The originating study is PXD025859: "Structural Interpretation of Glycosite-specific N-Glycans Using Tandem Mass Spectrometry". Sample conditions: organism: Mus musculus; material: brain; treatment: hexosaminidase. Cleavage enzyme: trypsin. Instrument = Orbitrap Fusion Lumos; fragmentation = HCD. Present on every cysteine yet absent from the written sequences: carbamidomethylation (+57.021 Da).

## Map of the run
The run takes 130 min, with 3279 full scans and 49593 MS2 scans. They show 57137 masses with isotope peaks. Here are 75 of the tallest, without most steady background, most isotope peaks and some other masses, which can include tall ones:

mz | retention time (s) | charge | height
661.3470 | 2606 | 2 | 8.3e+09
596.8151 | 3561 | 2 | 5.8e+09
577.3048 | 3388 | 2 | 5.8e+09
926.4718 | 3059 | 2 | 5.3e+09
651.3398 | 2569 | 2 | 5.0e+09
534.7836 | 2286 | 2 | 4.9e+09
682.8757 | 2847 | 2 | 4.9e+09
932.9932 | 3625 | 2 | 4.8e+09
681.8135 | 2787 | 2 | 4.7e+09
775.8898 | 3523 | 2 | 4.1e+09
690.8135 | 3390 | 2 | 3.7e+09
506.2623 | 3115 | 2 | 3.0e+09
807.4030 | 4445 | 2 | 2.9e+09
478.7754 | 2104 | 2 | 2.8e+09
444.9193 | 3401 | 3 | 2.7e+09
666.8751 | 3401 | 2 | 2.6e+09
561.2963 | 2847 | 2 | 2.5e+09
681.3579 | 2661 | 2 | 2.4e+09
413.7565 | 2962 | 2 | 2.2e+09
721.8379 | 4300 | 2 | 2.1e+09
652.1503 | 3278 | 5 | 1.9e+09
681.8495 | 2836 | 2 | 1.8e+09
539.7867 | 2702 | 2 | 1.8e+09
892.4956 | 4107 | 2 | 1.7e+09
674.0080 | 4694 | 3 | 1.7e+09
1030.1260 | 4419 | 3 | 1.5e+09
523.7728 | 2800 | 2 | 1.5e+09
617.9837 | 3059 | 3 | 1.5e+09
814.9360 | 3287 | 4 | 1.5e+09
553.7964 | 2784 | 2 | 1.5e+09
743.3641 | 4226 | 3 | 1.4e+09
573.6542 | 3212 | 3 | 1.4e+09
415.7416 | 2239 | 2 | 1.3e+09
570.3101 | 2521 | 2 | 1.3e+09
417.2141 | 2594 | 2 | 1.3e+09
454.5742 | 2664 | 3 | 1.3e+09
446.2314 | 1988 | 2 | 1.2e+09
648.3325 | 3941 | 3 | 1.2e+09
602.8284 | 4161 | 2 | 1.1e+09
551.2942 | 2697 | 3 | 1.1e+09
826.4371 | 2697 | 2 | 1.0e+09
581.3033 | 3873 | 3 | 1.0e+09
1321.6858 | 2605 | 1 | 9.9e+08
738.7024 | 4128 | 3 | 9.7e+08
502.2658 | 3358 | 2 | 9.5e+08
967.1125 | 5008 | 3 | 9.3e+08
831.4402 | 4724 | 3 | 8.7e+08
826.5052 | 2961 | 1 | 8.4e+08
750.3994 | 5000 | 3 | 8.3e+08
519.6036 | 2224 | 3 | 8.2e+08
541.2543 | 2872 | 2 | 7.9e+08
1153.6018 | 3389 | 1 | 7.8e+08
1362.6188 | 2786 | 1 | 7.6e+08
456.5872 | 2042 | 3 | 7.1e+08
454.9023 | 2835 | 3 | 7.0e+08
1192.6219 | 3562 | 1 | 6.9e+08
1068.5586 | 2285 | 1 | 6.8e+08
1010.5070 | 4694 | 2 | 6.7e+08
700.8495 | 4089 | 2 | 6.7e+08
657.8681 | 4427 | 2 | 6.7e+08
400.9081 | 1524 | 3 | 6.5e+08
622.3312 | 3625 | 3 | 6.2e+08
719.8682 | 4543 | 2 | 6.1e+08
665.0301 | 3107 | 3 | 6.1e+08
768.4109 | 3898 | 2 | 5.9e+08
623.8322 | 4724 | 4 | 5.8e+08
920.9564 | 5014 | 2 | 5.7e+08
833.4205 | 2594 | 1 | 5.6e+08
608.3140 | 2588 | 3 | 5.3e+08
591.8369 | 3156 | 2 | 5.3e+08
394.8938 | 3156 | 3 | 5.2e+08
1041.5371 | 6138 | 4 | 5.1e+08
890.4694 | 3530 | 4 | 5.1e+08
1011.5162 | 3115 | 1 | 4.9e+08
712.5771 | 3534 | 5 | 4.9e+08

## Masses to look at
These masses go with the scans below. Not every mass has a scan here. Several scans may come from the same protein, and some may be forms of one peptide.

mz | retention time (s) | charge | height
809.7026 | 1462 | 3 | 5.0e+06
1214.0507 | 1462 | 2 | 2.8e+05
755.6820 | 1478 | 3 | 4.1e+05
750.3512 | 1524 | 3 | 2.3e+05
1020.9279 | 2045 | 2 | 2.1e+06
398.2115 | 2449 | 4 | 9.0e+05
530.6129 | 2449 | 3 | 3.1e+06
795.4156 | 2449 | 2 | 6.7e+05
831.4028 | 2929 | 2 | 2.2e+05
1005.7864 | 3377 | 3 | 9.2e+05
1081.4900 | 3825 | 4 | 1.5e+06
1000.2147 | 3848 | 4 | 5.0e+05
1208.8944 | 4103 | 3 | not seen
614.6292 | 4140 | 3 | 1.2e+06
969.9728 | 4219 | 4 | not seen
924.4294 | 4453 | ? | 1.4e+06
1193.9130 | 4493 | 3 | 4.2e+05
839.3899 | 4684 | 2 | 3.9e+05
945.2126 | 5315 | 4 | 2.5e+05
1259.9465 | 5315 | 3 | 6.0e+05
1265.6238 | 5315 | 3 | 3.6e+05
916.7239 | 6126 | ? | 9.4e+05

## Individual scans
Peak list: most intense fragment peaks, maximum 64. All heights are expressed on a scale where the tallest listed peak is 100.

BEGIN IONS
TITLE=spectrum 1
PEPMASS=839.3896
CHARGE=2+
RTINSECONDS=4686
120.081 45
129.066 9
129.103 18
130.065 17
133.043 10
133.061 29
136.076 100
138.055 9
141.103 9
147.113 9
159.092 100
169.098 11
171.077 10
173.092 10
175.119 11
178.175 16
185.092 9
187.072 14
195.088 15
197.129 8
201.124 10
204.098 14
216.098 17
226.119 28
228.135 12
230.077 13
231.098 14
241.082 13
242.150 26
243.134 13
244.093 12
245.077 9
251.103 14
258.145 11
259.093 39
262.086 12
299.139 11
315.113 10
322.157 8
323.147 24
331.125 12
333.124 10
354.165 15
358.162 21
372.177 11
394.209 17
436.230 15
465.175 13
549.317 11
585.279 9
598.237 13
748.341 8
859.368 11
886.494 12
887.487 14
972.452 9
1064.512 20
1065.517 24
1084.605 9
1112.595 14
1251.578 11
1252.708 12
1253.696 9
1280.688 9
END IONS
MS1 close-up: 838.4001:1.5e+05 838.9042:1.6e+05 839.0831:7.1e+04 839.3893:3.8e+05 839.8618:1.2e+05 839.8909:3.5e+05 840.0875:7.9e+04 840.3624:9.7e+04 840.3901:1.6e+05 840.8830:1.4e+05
Ranked matches:
1. EEIEDVSGILQCTAN 0.99
Fragment annotation: 133.061: y1; 204.098: y2; 465.175: y4; 259.093: b2; 372.177: b3; 859.368: b8; 972.452: b9; 187.072: y2-NH3; 241.082: b2-H2O; 354.165: b3-H2O; 598.237: b5-H2O; 231.098: a2; 133.043: Imm-C(cam)

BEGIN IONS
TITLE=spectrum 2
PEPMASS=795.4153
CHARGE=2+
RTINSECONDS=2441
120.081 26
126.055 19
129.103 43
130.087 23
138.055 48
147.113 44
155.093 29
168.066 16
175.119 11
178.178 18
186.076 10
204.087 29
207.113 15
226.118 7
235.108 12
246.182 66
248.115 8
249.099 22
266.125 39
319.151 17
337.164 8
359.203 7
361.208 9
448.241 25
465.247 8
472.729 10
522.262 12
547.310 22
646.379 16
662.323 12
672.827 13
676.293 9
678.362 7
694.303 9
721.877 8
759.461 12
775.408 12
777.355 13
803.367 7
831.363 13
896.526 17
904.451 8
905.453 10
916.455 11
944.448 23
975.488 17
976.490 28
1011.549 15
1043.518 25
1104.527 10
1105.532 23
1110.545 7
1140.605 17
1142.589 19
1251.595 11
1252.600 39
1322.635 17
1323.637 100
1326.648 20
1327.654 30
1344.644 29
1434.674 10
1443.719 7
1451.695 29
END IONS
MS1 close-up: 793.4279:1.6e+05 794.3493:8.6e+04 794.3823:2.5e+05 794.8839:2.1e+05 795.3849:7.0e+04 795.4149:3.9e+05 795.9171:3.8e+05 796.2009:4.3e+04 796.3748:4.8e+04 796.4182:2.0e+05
Ranked matches:
1. FSTDKDHLVVSDVK 0.99
Fragment annotation: 147.113: y1; 246.182: y2; 361.208: y3; 448.241: y4; 547.310: y5; 646.379: y6; 759.461: y7; 896.526: y8; 1011.549: y9; 678.362: y12²⁺; 721.877: y13²⁺; 235.108: b2; 694.303: b6; 831.363: b7; 944.448: b8; 472.729: b8²⁺; 1043.518: b9; 522.262: b9²⁺; 1142.589: b10; 1344.644: b12; 672.827: b12²⁺; 1443.719: b13; 129.103: y1-H2O; 130.087: y1-NH3; 676.293: b6-H2O; 207.113: a2; 803.367: a7; 916.455: a8; 465.247: int. DHLV; 120.081: Imm-F
Apparently also in the isolation window: HQAFEAELSANQSR (2+), giving 175.119: y1; 266.125: b2; 337.164: b3; 662.323: y6; 775.408: y7; 904.451: y8; 975.488: y9; 1104.527: y10; 1251.595: y11; 1322.635: y12

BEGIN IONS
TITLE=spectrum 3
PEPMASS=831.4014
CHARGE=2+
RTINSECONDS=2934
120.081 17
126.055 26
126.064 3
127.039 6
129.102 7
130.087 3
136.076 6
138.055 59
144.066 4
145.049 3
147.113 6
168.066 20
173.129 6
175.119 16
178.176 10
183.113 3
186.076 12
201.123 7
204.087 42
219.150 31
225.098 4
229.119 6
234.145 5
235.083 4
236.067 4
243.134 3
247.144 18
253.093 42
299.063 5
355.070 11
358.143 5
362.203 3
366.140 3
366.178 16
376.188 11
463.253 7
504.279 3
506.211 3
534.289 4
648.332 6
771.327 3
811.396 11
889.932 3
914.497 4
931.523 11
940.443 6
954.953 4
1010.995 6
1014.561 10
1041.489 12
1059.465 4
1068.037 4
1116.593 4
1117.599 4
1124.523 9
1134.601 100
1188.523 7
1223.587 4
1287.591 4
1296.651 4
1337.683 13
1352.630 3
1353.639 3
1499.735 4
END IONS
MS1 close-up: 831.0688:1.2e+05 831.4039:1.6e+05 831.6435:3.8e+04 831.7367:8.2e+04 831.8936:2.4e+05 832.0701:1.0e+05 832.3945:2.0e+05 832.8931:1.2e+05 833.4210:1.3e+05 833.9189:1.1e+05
Ranked matches:
1. SIN[+730.2644]LTLDR 0.90
Fragment annotation: 175.119: y1; 504.279: y4; 201.123: b2; 183.113: b2-H2O; 173.129: a2; 138.055: oxonium HexNAc fragment; 144.066: oxonium HexNAc fragment; 168.066: oxonium HexNAc-2H2O; 186.076: oxonium HexNAc-H2O; 204.087: oxonium HexNAc; 366.140: oxonium HexHexNAc; 931.523: Y0; 1134.601: Y1; 1337.683: Y2; 1499.735: Y3; 229.119: int. LD

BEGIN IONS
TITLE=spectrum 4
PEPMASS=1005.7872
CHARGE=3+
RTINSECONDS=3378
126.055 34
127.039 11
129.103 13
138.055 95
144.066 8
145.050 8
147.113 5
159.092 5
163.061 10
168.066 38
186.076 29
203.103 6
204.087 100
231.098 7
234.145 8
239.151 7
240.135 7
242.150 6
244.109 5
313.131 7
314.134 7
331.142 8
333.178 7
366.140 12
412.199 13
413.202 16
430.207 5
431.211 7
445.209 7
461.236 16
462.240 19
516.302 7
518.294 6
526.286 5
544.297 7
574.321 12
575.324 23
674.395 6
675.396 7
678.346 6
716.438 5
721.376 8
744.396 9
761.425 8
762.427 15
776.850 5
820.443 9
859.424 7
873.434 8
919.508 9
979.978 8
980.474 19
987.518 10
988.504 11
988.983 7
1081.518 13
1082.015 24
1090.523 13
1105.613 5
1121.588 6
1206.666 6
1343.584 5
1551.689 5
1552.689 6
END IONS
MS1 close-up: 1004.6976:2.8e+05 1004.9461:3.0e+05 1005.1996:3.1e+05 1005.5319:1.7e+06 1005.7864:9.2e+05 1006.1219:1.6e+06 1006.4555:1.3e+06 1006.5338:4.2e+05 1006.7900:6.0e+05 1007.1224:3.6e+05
Ranked matches:
1. QKDGDDEWTSVVVANVSK with an N-glycan of about 1038 Da, composition not settled 0.90
Fragment annotation: 147.113: y1; 234.145: y2; 518.294: y5; 716.438: y7; 129.103: y1-H2O; 239.151: b2-H2O; 240.135: b2-NH3; 1343.584: b12-NH3; 138.055: oxonium HexNAc fragment; 144.066: oxonium HexNAc fragment; 168.066: oxonium HexNAc-2H2O; 186.076: oxonium HexNAc-H2O; 204.087: oxonium HexNAc; 366.140: oxonium HexHexNAc; 988.983: Y0²⁺; 1090.523: Y1²⁺; 159.092: Imm-W

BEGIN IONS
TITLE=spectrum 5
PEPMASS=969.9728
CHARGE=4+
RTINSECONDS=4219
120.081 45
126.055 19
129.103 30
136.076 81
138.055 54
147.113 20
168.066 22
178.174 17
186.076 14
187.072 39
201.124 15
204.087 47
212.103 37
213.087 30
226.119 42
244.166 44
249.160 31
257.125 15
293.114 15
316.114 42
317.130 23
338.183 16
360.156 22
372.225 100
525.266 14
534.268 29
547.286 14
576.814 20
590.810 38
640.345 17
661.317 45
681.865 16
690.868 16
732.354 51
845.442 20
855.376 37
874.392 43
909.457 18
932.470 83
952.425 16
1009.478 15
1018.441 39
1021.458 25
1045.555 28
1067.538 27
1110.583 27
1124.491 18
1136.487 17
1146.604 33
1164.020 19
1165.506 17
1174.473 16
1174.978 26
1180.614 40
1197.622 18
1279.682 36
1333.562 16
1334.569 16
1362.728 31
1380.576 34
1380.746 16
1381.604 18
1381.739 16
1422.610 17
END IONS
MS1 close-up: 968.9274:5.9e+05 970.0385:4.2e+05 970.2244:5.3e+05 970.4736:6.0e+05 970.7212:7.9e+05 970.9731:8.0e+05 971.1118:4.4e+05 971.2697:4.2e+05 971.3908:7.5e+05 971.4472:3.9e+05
Ranked matches:
1. YIASSHHLSALVTPAGMSYECQAQQTISLASSDPQK 0.90
Fragment annotation: 147.113: y1; 372.225: y3; 661.317: y6; 732.354: y7; 845.442: y8; 932.470: y9; 1045.555: y10; 1146.604: y11; 909.457: b8; 1067.538: b10; 534.268: b10²⁺; 1180.614: b11; 590.810: b11²⁺; 1279.682: b12; 640.345: b12²⁺; 690.868: b13²⁺; 129.103: y1-H2O; 525.266: b10-H2O²⁺; 1362.728: b13-H2O; 681.865: b13-H2O²⁺; 249.160: a2; 201.124: int. LS; 213.087: int. DP; 226.119: int. PQ; 257.125: int. QQ; 293.114: int. YE; 338.183: int. HLS; 136.076: Imm-Y

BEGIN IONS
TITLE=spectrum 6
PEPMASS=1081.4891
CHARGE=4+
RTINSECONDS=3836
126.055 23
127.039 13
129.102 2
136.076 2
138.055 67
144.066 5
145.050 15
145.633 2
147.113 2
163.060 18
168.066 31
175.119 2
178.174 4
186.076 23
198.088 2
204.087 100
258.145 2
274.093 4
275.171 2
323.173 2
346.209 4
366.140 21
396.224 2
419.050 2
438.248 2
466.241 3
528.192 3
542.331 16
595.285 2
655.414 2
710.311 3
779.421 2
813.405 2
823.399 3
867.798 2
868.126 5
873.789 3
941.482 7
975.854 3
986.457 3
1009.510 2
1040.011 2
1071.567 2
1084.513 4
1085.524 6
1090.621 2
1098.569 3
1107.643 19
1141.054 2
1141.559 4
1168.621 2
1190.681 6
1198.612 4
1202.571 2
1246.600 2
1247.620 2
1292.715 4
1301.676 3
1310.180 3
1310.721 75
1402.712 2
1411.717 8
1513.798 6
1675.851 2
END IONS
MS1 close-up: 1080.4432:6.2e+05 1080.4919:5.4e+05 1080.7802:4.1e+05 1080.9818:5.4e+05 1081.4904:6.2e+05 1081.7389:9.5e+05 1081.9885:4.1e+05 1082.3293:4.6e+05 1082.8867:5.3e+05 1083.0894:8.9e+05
Ranked matches:
1. GSALHEDIYVLHDN[+1702.5813]GTLEIPVAQK as its M+1 isotope 0.90
Fragment annotation: 147.113: y1; 275.171: y2; 346.209: y3; 542.331: y5; 655.414: y6; 466.241: b5; 595.285: b6; 710.311: b7; 823.399: b8; 986.457: b9; 1085.524: b10; 1198.612: b11; 129.102: y1-H2O; 258.145: y2-NH3; 198.088: b3-H2O; 438.248: a5; 138.055: oxonium HexNAc fragment; 144.066: oxonium HexNAc fragment; 168.066: oxonium HexNAc-2H2O; 186.076: oxonium HexNAc-H2O; 204.087: oxonium HexNAc; 366.140: oxonium HexHexNAc; 528.192: oxonium Hex2HexNAc; 873.789: Y0³⁺; 941.482: Y1³⁺; 1310.180: Y0²⁺; 1411.717: Y1²⁺; 396.224: int. PVAQ; 136.076: Imm-Y

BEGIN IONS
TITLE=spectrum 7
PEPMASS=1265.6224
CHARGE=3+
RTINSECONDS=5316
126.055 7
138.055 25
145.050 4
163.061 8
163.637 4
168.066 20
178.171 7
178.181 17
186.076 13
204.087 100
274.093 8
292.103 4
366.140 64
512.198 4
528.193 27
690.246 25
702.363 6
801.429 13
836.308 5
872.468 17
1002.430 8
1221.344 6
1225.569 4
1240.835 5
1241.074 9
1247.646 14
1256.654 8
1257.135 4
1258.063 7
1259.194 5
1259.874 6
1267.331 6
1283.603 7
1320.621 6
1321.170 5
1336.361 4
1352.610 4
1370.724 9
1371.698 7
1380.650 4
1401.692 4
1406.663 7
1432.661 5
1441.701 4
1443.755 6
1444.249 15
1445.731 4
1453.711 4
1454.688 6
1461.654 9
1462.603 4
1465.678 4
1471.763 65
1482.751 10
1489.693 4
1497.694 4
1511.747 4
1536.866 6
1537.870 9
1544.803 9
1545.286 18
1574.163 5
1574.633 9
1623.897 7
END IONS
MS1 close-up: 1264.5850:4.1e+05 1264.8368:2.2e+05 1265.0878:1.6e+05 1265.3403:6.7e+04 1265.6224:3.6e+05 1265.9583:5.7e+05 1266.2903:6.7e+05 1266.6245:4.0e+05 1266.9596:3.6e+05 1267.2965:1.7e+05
Ranked matches: unidentified

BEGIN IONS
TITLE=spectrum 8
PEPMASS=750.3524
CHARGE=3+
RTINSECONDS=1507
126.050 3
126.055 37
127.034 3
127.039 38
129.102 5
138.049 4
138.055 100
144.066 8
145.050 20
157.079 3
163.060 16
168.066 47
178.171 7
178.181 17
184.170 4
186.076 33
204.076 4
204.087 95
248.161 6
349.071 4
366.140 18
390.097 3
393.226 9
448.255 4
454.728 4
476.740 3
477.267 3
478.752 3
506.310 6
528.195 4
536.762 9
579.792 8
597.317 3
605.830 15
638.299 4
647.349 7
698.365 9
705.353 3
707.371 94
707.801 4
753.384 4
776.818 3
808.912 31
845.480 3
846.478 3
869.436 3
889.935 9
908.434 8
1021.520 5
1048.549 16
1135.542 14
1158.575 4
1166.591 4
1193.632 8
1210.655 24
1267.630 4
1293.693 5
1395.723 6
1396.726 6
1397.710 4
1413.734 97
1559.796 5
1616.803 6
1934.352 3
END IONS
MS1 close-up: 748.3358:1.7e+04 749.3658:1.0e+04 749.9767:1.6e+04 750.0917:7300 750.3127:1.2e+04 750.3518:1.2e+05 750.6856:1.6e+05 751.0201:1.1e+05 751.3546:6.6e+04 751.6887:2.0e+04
Ranked matches:
1. VGVHIN[+1038.3751]NTQTK 0.90
Fragment annotation: 248.161: y2; 477.267: y4; 705.353: y6; 393.226: b4; 506.310: b5; 129.102: a2; 138.055: oxonium HexNAc fragment; 144.066: oxonium HexNAc fragment; 168.066: oxonium HexNAc-2H2O; 186.076: oxonium HexNAc-H2O; 204.087: oxonium HexNAc; 366.140: oxonium HexHexNAc; 528.195: oxonium Hex2HexNAc; 605.830: Y0²⁺; 707.371: Y1²⁺; 808.912: Y2²⁺; 889.935: Y3²⁺; 1210.655: Y0; 1413.734: Y1; 1559.796: Y1+Fuc

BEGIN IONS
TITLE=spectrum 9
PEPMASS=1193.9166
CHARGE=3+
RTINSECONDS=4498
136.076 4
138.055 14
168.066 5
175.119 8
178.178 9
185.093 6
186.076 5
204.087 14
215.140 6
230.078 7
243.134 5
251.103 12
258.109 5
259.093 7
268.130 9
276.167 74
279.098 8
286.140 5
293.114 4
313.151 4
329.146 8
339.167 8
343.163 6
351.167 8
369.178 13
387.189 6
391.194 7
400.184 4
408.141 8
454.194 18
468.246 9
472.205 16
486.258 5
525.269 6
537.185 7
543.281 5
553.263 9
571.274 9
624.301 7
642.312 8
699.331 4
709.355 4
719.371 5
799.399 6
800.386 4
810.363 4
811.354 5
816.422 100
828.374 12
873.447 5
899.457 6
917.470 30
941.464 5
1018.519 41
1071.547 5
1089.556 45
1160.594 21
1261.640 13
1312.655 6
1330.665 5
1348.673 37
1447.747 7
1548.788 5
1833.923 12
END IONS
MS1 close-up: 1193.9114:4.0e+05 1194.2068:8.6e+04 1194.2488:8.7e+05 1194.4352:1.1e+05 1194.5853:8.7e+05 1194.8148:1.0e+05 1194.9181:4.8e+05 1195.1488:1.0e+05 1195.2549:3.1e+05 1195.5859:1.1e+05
Ranked matches:
1. EINDVAGEIDSVTSSGTAPSTTVSTAATTPGSAIDTR 0.99
Fragment annotation: 175.119: y1; 276.167: y2; 391.194: y3; 719.371: y7; 816.422: y8; 917.470: y9; 1018.519: y10; 1089.556: y11; 1160.594: y12; 1261.640: y13; 1348.673: y14; 1447.747: y15; 1548.788: y16; 1833.923: y19; 243.134: b2; 472.205: b4; 571.274: b5; 642.312: b6; 699.331: b7; 828.374: b8; 941.464: b9; 799.399: y8-NH3; 899.457: y9-H2O; 1071.547: y11-H2O; 1330.665: y14-H2O; 339.167: b3-H2O; 454.194: b4-H2O; 553.263: b5-H2O; 624.301: b6-H2O; 810.363: b8-H2O; 811.354: b8-NH3; 215.140: a2; 543.281: a5; 800.386: a8; 185.093: int. PS; 230.078: int. ND; 258.109: int. AGE; 286.140: int. DVA; 313.151: int. PGSA; 329.146: int. NDV; 343.163: int. IND; 387.189: int. PSTT; 400.184: int. NDVA; 486.258: int. PSTTV

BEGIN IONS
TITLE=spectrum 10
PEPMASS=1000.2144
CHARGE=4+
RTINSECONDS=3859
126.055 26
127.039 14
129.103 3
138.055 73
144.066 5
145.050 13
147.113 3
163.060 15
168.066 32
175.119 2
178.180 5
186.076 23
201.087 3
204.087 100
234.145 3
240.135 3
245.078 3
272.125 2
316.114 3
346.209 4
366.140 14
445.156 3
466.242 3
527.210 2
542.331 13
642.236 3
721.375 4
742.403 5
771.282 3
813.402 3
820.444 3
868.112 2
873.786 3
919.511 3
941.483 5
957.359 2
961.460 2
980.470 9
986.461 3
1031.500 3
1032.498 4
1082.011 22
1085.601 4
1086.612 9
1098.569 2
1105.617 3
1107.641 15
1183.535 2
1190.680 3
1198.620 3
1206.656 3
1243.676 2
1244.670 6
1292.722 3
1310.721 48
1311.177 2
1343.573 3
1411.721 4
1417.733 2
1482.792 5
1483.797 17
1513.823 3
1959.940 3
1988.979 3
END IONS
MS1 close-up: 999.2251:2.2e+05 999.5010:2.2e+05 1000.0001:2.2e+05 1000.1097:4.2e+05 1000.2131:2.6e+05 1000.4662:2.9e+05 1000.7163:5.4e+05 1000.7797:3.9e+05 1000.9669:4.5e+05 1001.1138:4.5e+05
Ranked matches:
1. GSALHEDIYVLHDN[+1378.4757]GTLEIPVAQK 0.90
Fragment annotation: 147.113: y1; 346.209: y3; 542.331: y5; 466.242: b5; 986.461: b9; 1198.620: b11; 129.103: y1-H2O; 138.055: oxonium HexNAc fragment; 144.066: oxonium HexNAc fragment; 168.066: oxonium HexNAc-2H2O; 186.076: oxonium HexNAc-H2O; 204.087: oxonium HexNAc; 366.140: oxonium HexHexNAc; 873.786: Y0³⁺; 941.483: Y1³⁺; 1411.721: Y1²⁺; 245.078: int. ED

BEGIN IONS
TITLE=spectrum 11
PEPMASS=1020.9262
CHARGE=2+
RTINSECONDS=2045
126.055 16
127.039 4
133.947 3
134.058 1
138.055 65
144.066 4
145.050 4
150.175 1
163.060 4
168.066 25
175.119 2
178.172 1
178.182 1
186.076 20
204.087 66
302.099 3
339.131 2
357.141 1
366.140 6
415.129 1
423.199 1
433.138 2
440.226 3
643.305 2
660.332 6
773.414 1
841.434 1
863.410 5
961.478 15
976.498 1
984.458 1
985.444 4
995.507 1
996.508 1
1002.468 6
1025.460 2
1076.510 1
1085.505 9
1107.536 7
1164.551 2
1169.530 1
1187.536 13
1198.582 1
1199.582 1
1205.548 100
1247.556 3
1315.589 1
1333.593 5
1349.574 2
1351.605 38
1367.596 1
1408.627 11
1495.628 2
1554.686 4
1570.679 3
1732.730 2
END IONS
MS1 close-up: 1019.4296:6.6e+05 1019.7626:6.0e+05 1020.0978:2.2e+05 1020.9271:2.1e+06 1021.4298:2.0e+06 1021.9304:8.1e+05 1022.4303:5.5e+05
Ranked matches:
1. EDGMLPAN[+1038.3751]R 0.90
Fragment annotation: 175.119: y1; 302.099: b3; 433.138: b4; 440.226: y4-NH3; 415.129: b4-H2O; 138.055: oxonium HexNAc fragment; 144.066: oxonium HexNAc fragment; 168.066: oxonium HexNAc-2H2O; 186.076: oxonium HexNAc-H2O; 204.087: oxonium HexNAc; 366.140: oxonium HexHexNAc; 1002.468: Y0; 1205.548: Y1; 1351.605: Y1+Fuc; 1408.627: Y2; 1554.686: Y2+Fuc; 1570.679: Y3; 1732.730: Y4

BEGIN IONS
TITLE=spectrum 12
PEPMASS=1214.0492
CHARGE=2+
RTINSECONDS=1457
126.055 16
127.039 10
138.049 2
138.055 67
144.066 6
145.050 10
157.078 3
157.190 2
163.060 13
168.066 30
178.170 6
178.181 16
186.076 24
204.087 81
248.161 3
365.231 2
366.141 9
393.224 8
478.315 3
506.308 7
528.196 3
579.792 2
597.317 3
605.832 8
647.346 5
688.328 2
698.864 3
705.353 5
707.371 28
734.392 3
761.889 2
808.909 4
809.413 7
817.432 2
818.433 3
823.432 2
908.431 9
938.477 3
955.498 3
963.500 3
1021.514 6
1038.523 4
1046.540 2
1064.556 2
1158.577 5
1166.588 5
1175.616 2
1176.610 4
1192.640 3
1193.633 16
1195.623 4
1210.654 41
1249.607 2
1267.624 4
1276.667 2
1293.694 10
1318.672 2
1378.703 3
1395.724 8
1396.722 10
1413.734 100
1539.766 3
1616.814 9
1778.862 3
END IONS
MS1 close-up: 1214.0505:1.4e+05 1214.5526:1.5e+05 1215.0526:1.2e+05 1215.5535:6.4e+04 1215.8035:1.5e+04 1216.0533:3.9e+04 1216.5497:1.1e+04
Ranked matches:
1. VGVHIN[+1216.4229]NTQTK 0.90
Fragment annotation: 248.161: y2; 705.353: y6; 818.433: y7; 955.498: y8; 393.224: b4; 506.308: b5; 734.392: b7; 963.500: b9; 1064.556: b10; 688.328: y6-NH3; 938.477: y8-NH3; 817.432: b8-H2O; 1046.540: b10-H2O; 365.231: a4; 478.315: a5; 138.055: oxonium HexNAc fragment; 144.066: oxonium HexNAc fragment; 168.066: oxonium HexNAc-2H2O; 186.076: oxonium HexNAc-H2O; 204.087: oxonium HexNAc; 366.141: oxonium HexHexNAc; 528.196: oxonium Hex2HexNAc; 605.832: Y0²⁺; 707.371: Y1²⁺; 808.909: Y2²⁺; 1210.654: Y0; 1413.734: Y1; 1616.814: Y2; 1778.862: Y3; 809.413: Y2²⁺ M+1

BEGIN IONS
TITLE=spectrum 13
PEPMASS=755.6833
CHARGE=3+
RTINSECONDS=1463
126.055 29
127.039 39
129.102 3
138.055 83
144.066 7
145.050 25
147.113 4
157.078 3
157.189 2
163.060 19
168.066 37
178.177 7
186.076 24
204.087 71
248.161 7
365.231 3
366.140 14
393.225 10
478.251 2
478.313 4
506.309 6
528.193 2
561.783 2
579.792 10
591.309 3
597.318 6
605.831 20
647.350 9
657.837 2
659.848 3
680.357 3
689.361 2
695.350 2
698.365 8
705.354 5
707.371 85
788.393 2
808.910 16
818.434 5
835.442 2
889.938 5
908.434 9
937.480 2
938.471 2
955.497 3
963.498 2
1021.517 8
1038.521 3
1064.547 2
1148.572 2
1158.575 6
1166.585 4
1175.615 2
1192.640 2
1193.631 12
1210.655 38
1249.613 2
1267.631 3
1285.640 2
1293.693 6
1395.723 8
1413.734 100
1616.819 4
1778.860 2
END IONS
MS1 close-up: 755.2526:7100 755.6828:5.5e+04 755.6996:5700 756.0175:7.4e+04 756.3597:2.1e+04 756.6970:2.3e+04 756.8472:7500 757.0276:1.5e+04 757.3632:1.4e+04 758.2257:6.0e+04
Ranked matches:
1. VGVHIN[+1054.3700]NTQTK 0.90
Fragment annotation: 147.113: y1; 248.161: y2; 591.309: y5; 705.354: y6; 818.434: y7; 955.497: y8; 478.251: y8²⁺; 393.225: b4; 506.309: b5; 835.442: b8; 963.498: b9; 1064.547: b10; 937.480: y8-H2O; 938.471: y8-NH3; 129.102: a2; 365.231: a4; 478.313: a5; 138.055: oxonium HexNAc fragment; 144.066: oxonium HexNAc fragment; 168.066: oxonium HexNAc-2H2O; 186.076: oxonium HexNAc-H2O; 204.087: oxonium HexNAc; 366.140: oxonium HexHexNAc; 528.193: oxonium Hex2HexNAc; 605.831: Y0²⁺; 707.371: Y1²⁺; 808.910: Y2²⁺; 889.938: Y3²⁺; 1210.655: Y0; 1413.734: Y1; 1616.819: Y2; 1778.860: Y3

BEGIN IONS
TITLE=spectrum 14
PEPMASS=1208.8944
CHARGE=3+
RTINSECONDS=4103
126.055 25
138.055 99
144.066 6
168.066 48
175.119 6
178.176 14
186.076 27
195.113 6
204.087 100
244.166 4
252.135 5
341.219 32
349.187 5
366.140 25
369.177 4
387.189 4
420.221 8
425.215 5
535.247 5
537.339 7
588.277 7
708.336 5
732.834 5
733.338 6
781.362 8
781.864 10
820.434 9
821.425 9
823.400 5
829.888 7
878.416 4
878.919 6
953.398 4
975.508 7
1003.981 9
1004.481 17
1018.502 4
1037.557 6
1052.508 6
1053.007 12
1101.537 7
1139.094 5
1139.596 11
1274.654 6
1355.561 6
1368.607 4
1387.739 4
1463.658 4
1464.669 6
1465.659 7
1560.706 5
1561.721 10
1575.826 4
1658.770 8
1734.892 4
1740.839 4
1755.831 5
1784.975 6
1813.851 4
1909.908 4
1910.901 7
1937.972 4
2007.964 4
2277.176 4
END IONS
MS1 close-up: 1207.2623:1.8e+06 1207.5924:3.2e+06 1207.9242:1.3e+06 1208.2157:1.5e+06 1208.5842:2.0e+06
Ranked matches:
1. VSVVNSTLAEVHWDPVPPK, glycosylated (about 1550 Da of glycan, composition uncertain), taking the precursor as the M+1 isotope peak 0.90
Fragment annotation: 244.166: y2; 341.219: y3; 537.339: y5; 975.508: y8; 1274.654: y11; 1387.739: y12; 1575.826: y14; 820.434: y7-H2O; 821.425: y7-NH3; 138.055: oxonium HexNAc fragment; 144.066: oxonium HexNAc fragment; 168.066: oxonium HexNAc-2H2O; 186.076: oxonium HexNAc-H2O; 204.087: oxonium HexNAc; 366.140: oxonium HexHexNAc; 1037.557: Y0²⁺; 1139.094: Y1²⁺; 2277.176: Y1; 195.113: int. PP; 1139.596: Y1²⁺ M+1

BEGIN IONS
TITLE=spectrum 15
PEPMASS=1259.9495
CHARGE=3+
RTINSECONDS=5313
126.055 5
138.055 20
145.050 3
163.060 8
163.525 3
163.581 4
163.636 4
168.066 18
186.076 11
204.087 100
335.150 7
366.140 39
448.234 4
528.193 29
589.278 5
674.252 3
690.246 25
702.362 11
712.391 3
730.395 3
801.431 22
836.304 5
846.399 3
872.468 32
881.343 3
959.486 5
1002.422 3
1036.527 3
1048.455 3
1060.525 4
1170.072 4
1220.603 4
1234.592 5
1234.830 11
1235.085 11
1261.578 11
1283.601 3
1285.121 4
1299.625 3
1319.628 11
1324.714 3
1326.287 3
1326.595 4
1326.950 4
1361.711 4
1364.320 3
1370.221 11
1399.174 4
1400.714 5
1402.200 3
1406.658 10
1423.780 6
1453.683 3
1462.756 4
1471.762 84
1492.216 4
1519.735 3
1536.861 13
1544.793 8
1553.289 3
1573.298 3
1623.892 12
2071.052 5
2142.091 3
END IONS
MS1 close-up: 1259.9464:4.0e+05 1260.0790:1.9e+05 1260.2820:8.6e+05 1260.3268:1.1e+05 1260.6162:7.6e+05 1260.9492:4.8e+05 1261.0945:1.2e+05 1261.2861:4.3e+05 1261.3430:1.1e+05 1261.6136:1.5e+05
Ranked matches:
1. AAPYWIVAPQNLVLSPGENGTLICR carrying about 1038 Da of N-glycan of unsettled composition 0.90
Fragment annotation: 335.150: y2; 448.234: y3; 589.278: b5; 702.362: b6; 801.431: b7; 872.468: b8; 1324.714: b12; 1423.780: b13; 1536.861: b14; 1623.892: b15; 138.055: oxonium HexNAc fragment; 168.066: oxonium HexNAc-2H2O; 186.076: oxonium HexNAc-H2O; 204.087: oxonium HexNAc; 366.140: oxonium HexHexNAc; 528.193: oxonium Hex2HexNAc; 1370.221: Y0²⁺; 1471.762: Y1²⁺; 1544.793: Y1+Fuc²⁺; 1573.298: Y2²⁺; 730.395: int. PYWIVA

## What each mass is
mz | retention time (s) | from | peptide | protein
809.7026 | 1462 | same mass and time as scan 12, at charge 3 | VGVHIN[+1216.4229]NTQTK | Cntnap2
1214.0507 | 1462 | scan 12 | VGVHIN[+1216.4229]NTQTK | Cntnap2
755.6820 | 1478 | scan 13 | VGVHIN[+1054.3700]NTQTK | Cntnap2
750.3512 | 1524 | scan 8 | VGVHIN[+1038.3751]NTQTK | Cntnap2
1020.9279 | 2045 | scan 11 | EDGMLPAN[+1038.3751]R | Nrcam
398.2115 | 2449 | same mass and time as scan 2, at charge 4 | FSTDKDHLVVSDVK | Nrcam
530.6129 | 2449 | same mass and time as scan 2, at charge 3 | FSTDKDHLVVSDVK | Nrcam
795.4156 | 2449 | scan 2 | FSTDKDHLVVSDVK | Nrcam
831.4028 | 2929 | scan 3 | SIN[+730.2644]LTLDR | Cntnap2
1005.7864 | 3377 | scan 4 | QKDGDDEWTSVVVANVSK, glycosylated (about 1038 Da of glycan, composition uncertain) | Nrcam
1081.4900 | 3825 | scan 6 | GSALHEDIYVLHDN[+1702.5813]GTLEIPVAQK as its M+1 isotope | Nrcam
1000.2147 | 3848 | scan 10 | GSALHEDIYVLHDN[+1378.4757]GTLEIPVAQK | Nrcam
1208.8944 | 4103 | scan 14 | VSVVNSTLAEVHWDPVPPK plus an N-glycan near 1550 Da; its composition is open, taking the precursor as the M+1 isotope peak | Nrcam
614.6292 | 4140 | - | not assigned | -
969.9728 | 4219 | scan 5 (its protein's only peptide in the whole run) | YIASSHHLSALVTPAGMSYECQAQQTISLASSDPQK | Lamp5 (rests on one peptide)
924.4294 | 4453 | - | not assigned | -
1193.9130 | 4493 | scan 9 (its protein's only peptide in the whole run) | EINDVAGEIDSVTSSGTAPSTTVSTAATTPGSAIDTR | Cep170 (rests on one peptide)
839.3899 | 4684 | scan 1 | EEIEDVSGILQCTAN | Gucy1a2
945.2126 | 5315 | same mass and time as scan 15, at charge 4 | AAPYWIVAPQNLVLSPGENGTLICR carrying about 1038 Da of N-glycan of unsettled composition | Nrcam
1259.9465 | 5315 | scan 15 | AAPYWIVAPQNLVLSPGENGTLICR plus an N-glycan near 1038 Da; its composition is open | Nrcam
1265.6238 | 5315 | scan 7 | not assigned | -
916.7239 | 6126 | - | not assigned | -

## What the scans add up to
- Scans 2, 4, 6, 10, 11, 14 and 15: 6 peptides of Neuronal cell adhesion molecule (Nrcam, Q810U4). These scans cover residues 301-309, 353-377, 488-511, 588-601, 782-799 and 848-866 of its 1256 residues.
- Scans 3, 8, 12 and 13: 2 peptides of Contactin-associated protein-like 2 (Cntnap2, Q9CPW0). These scans cover residues 287-294 and 431-441 of its 1332 residues.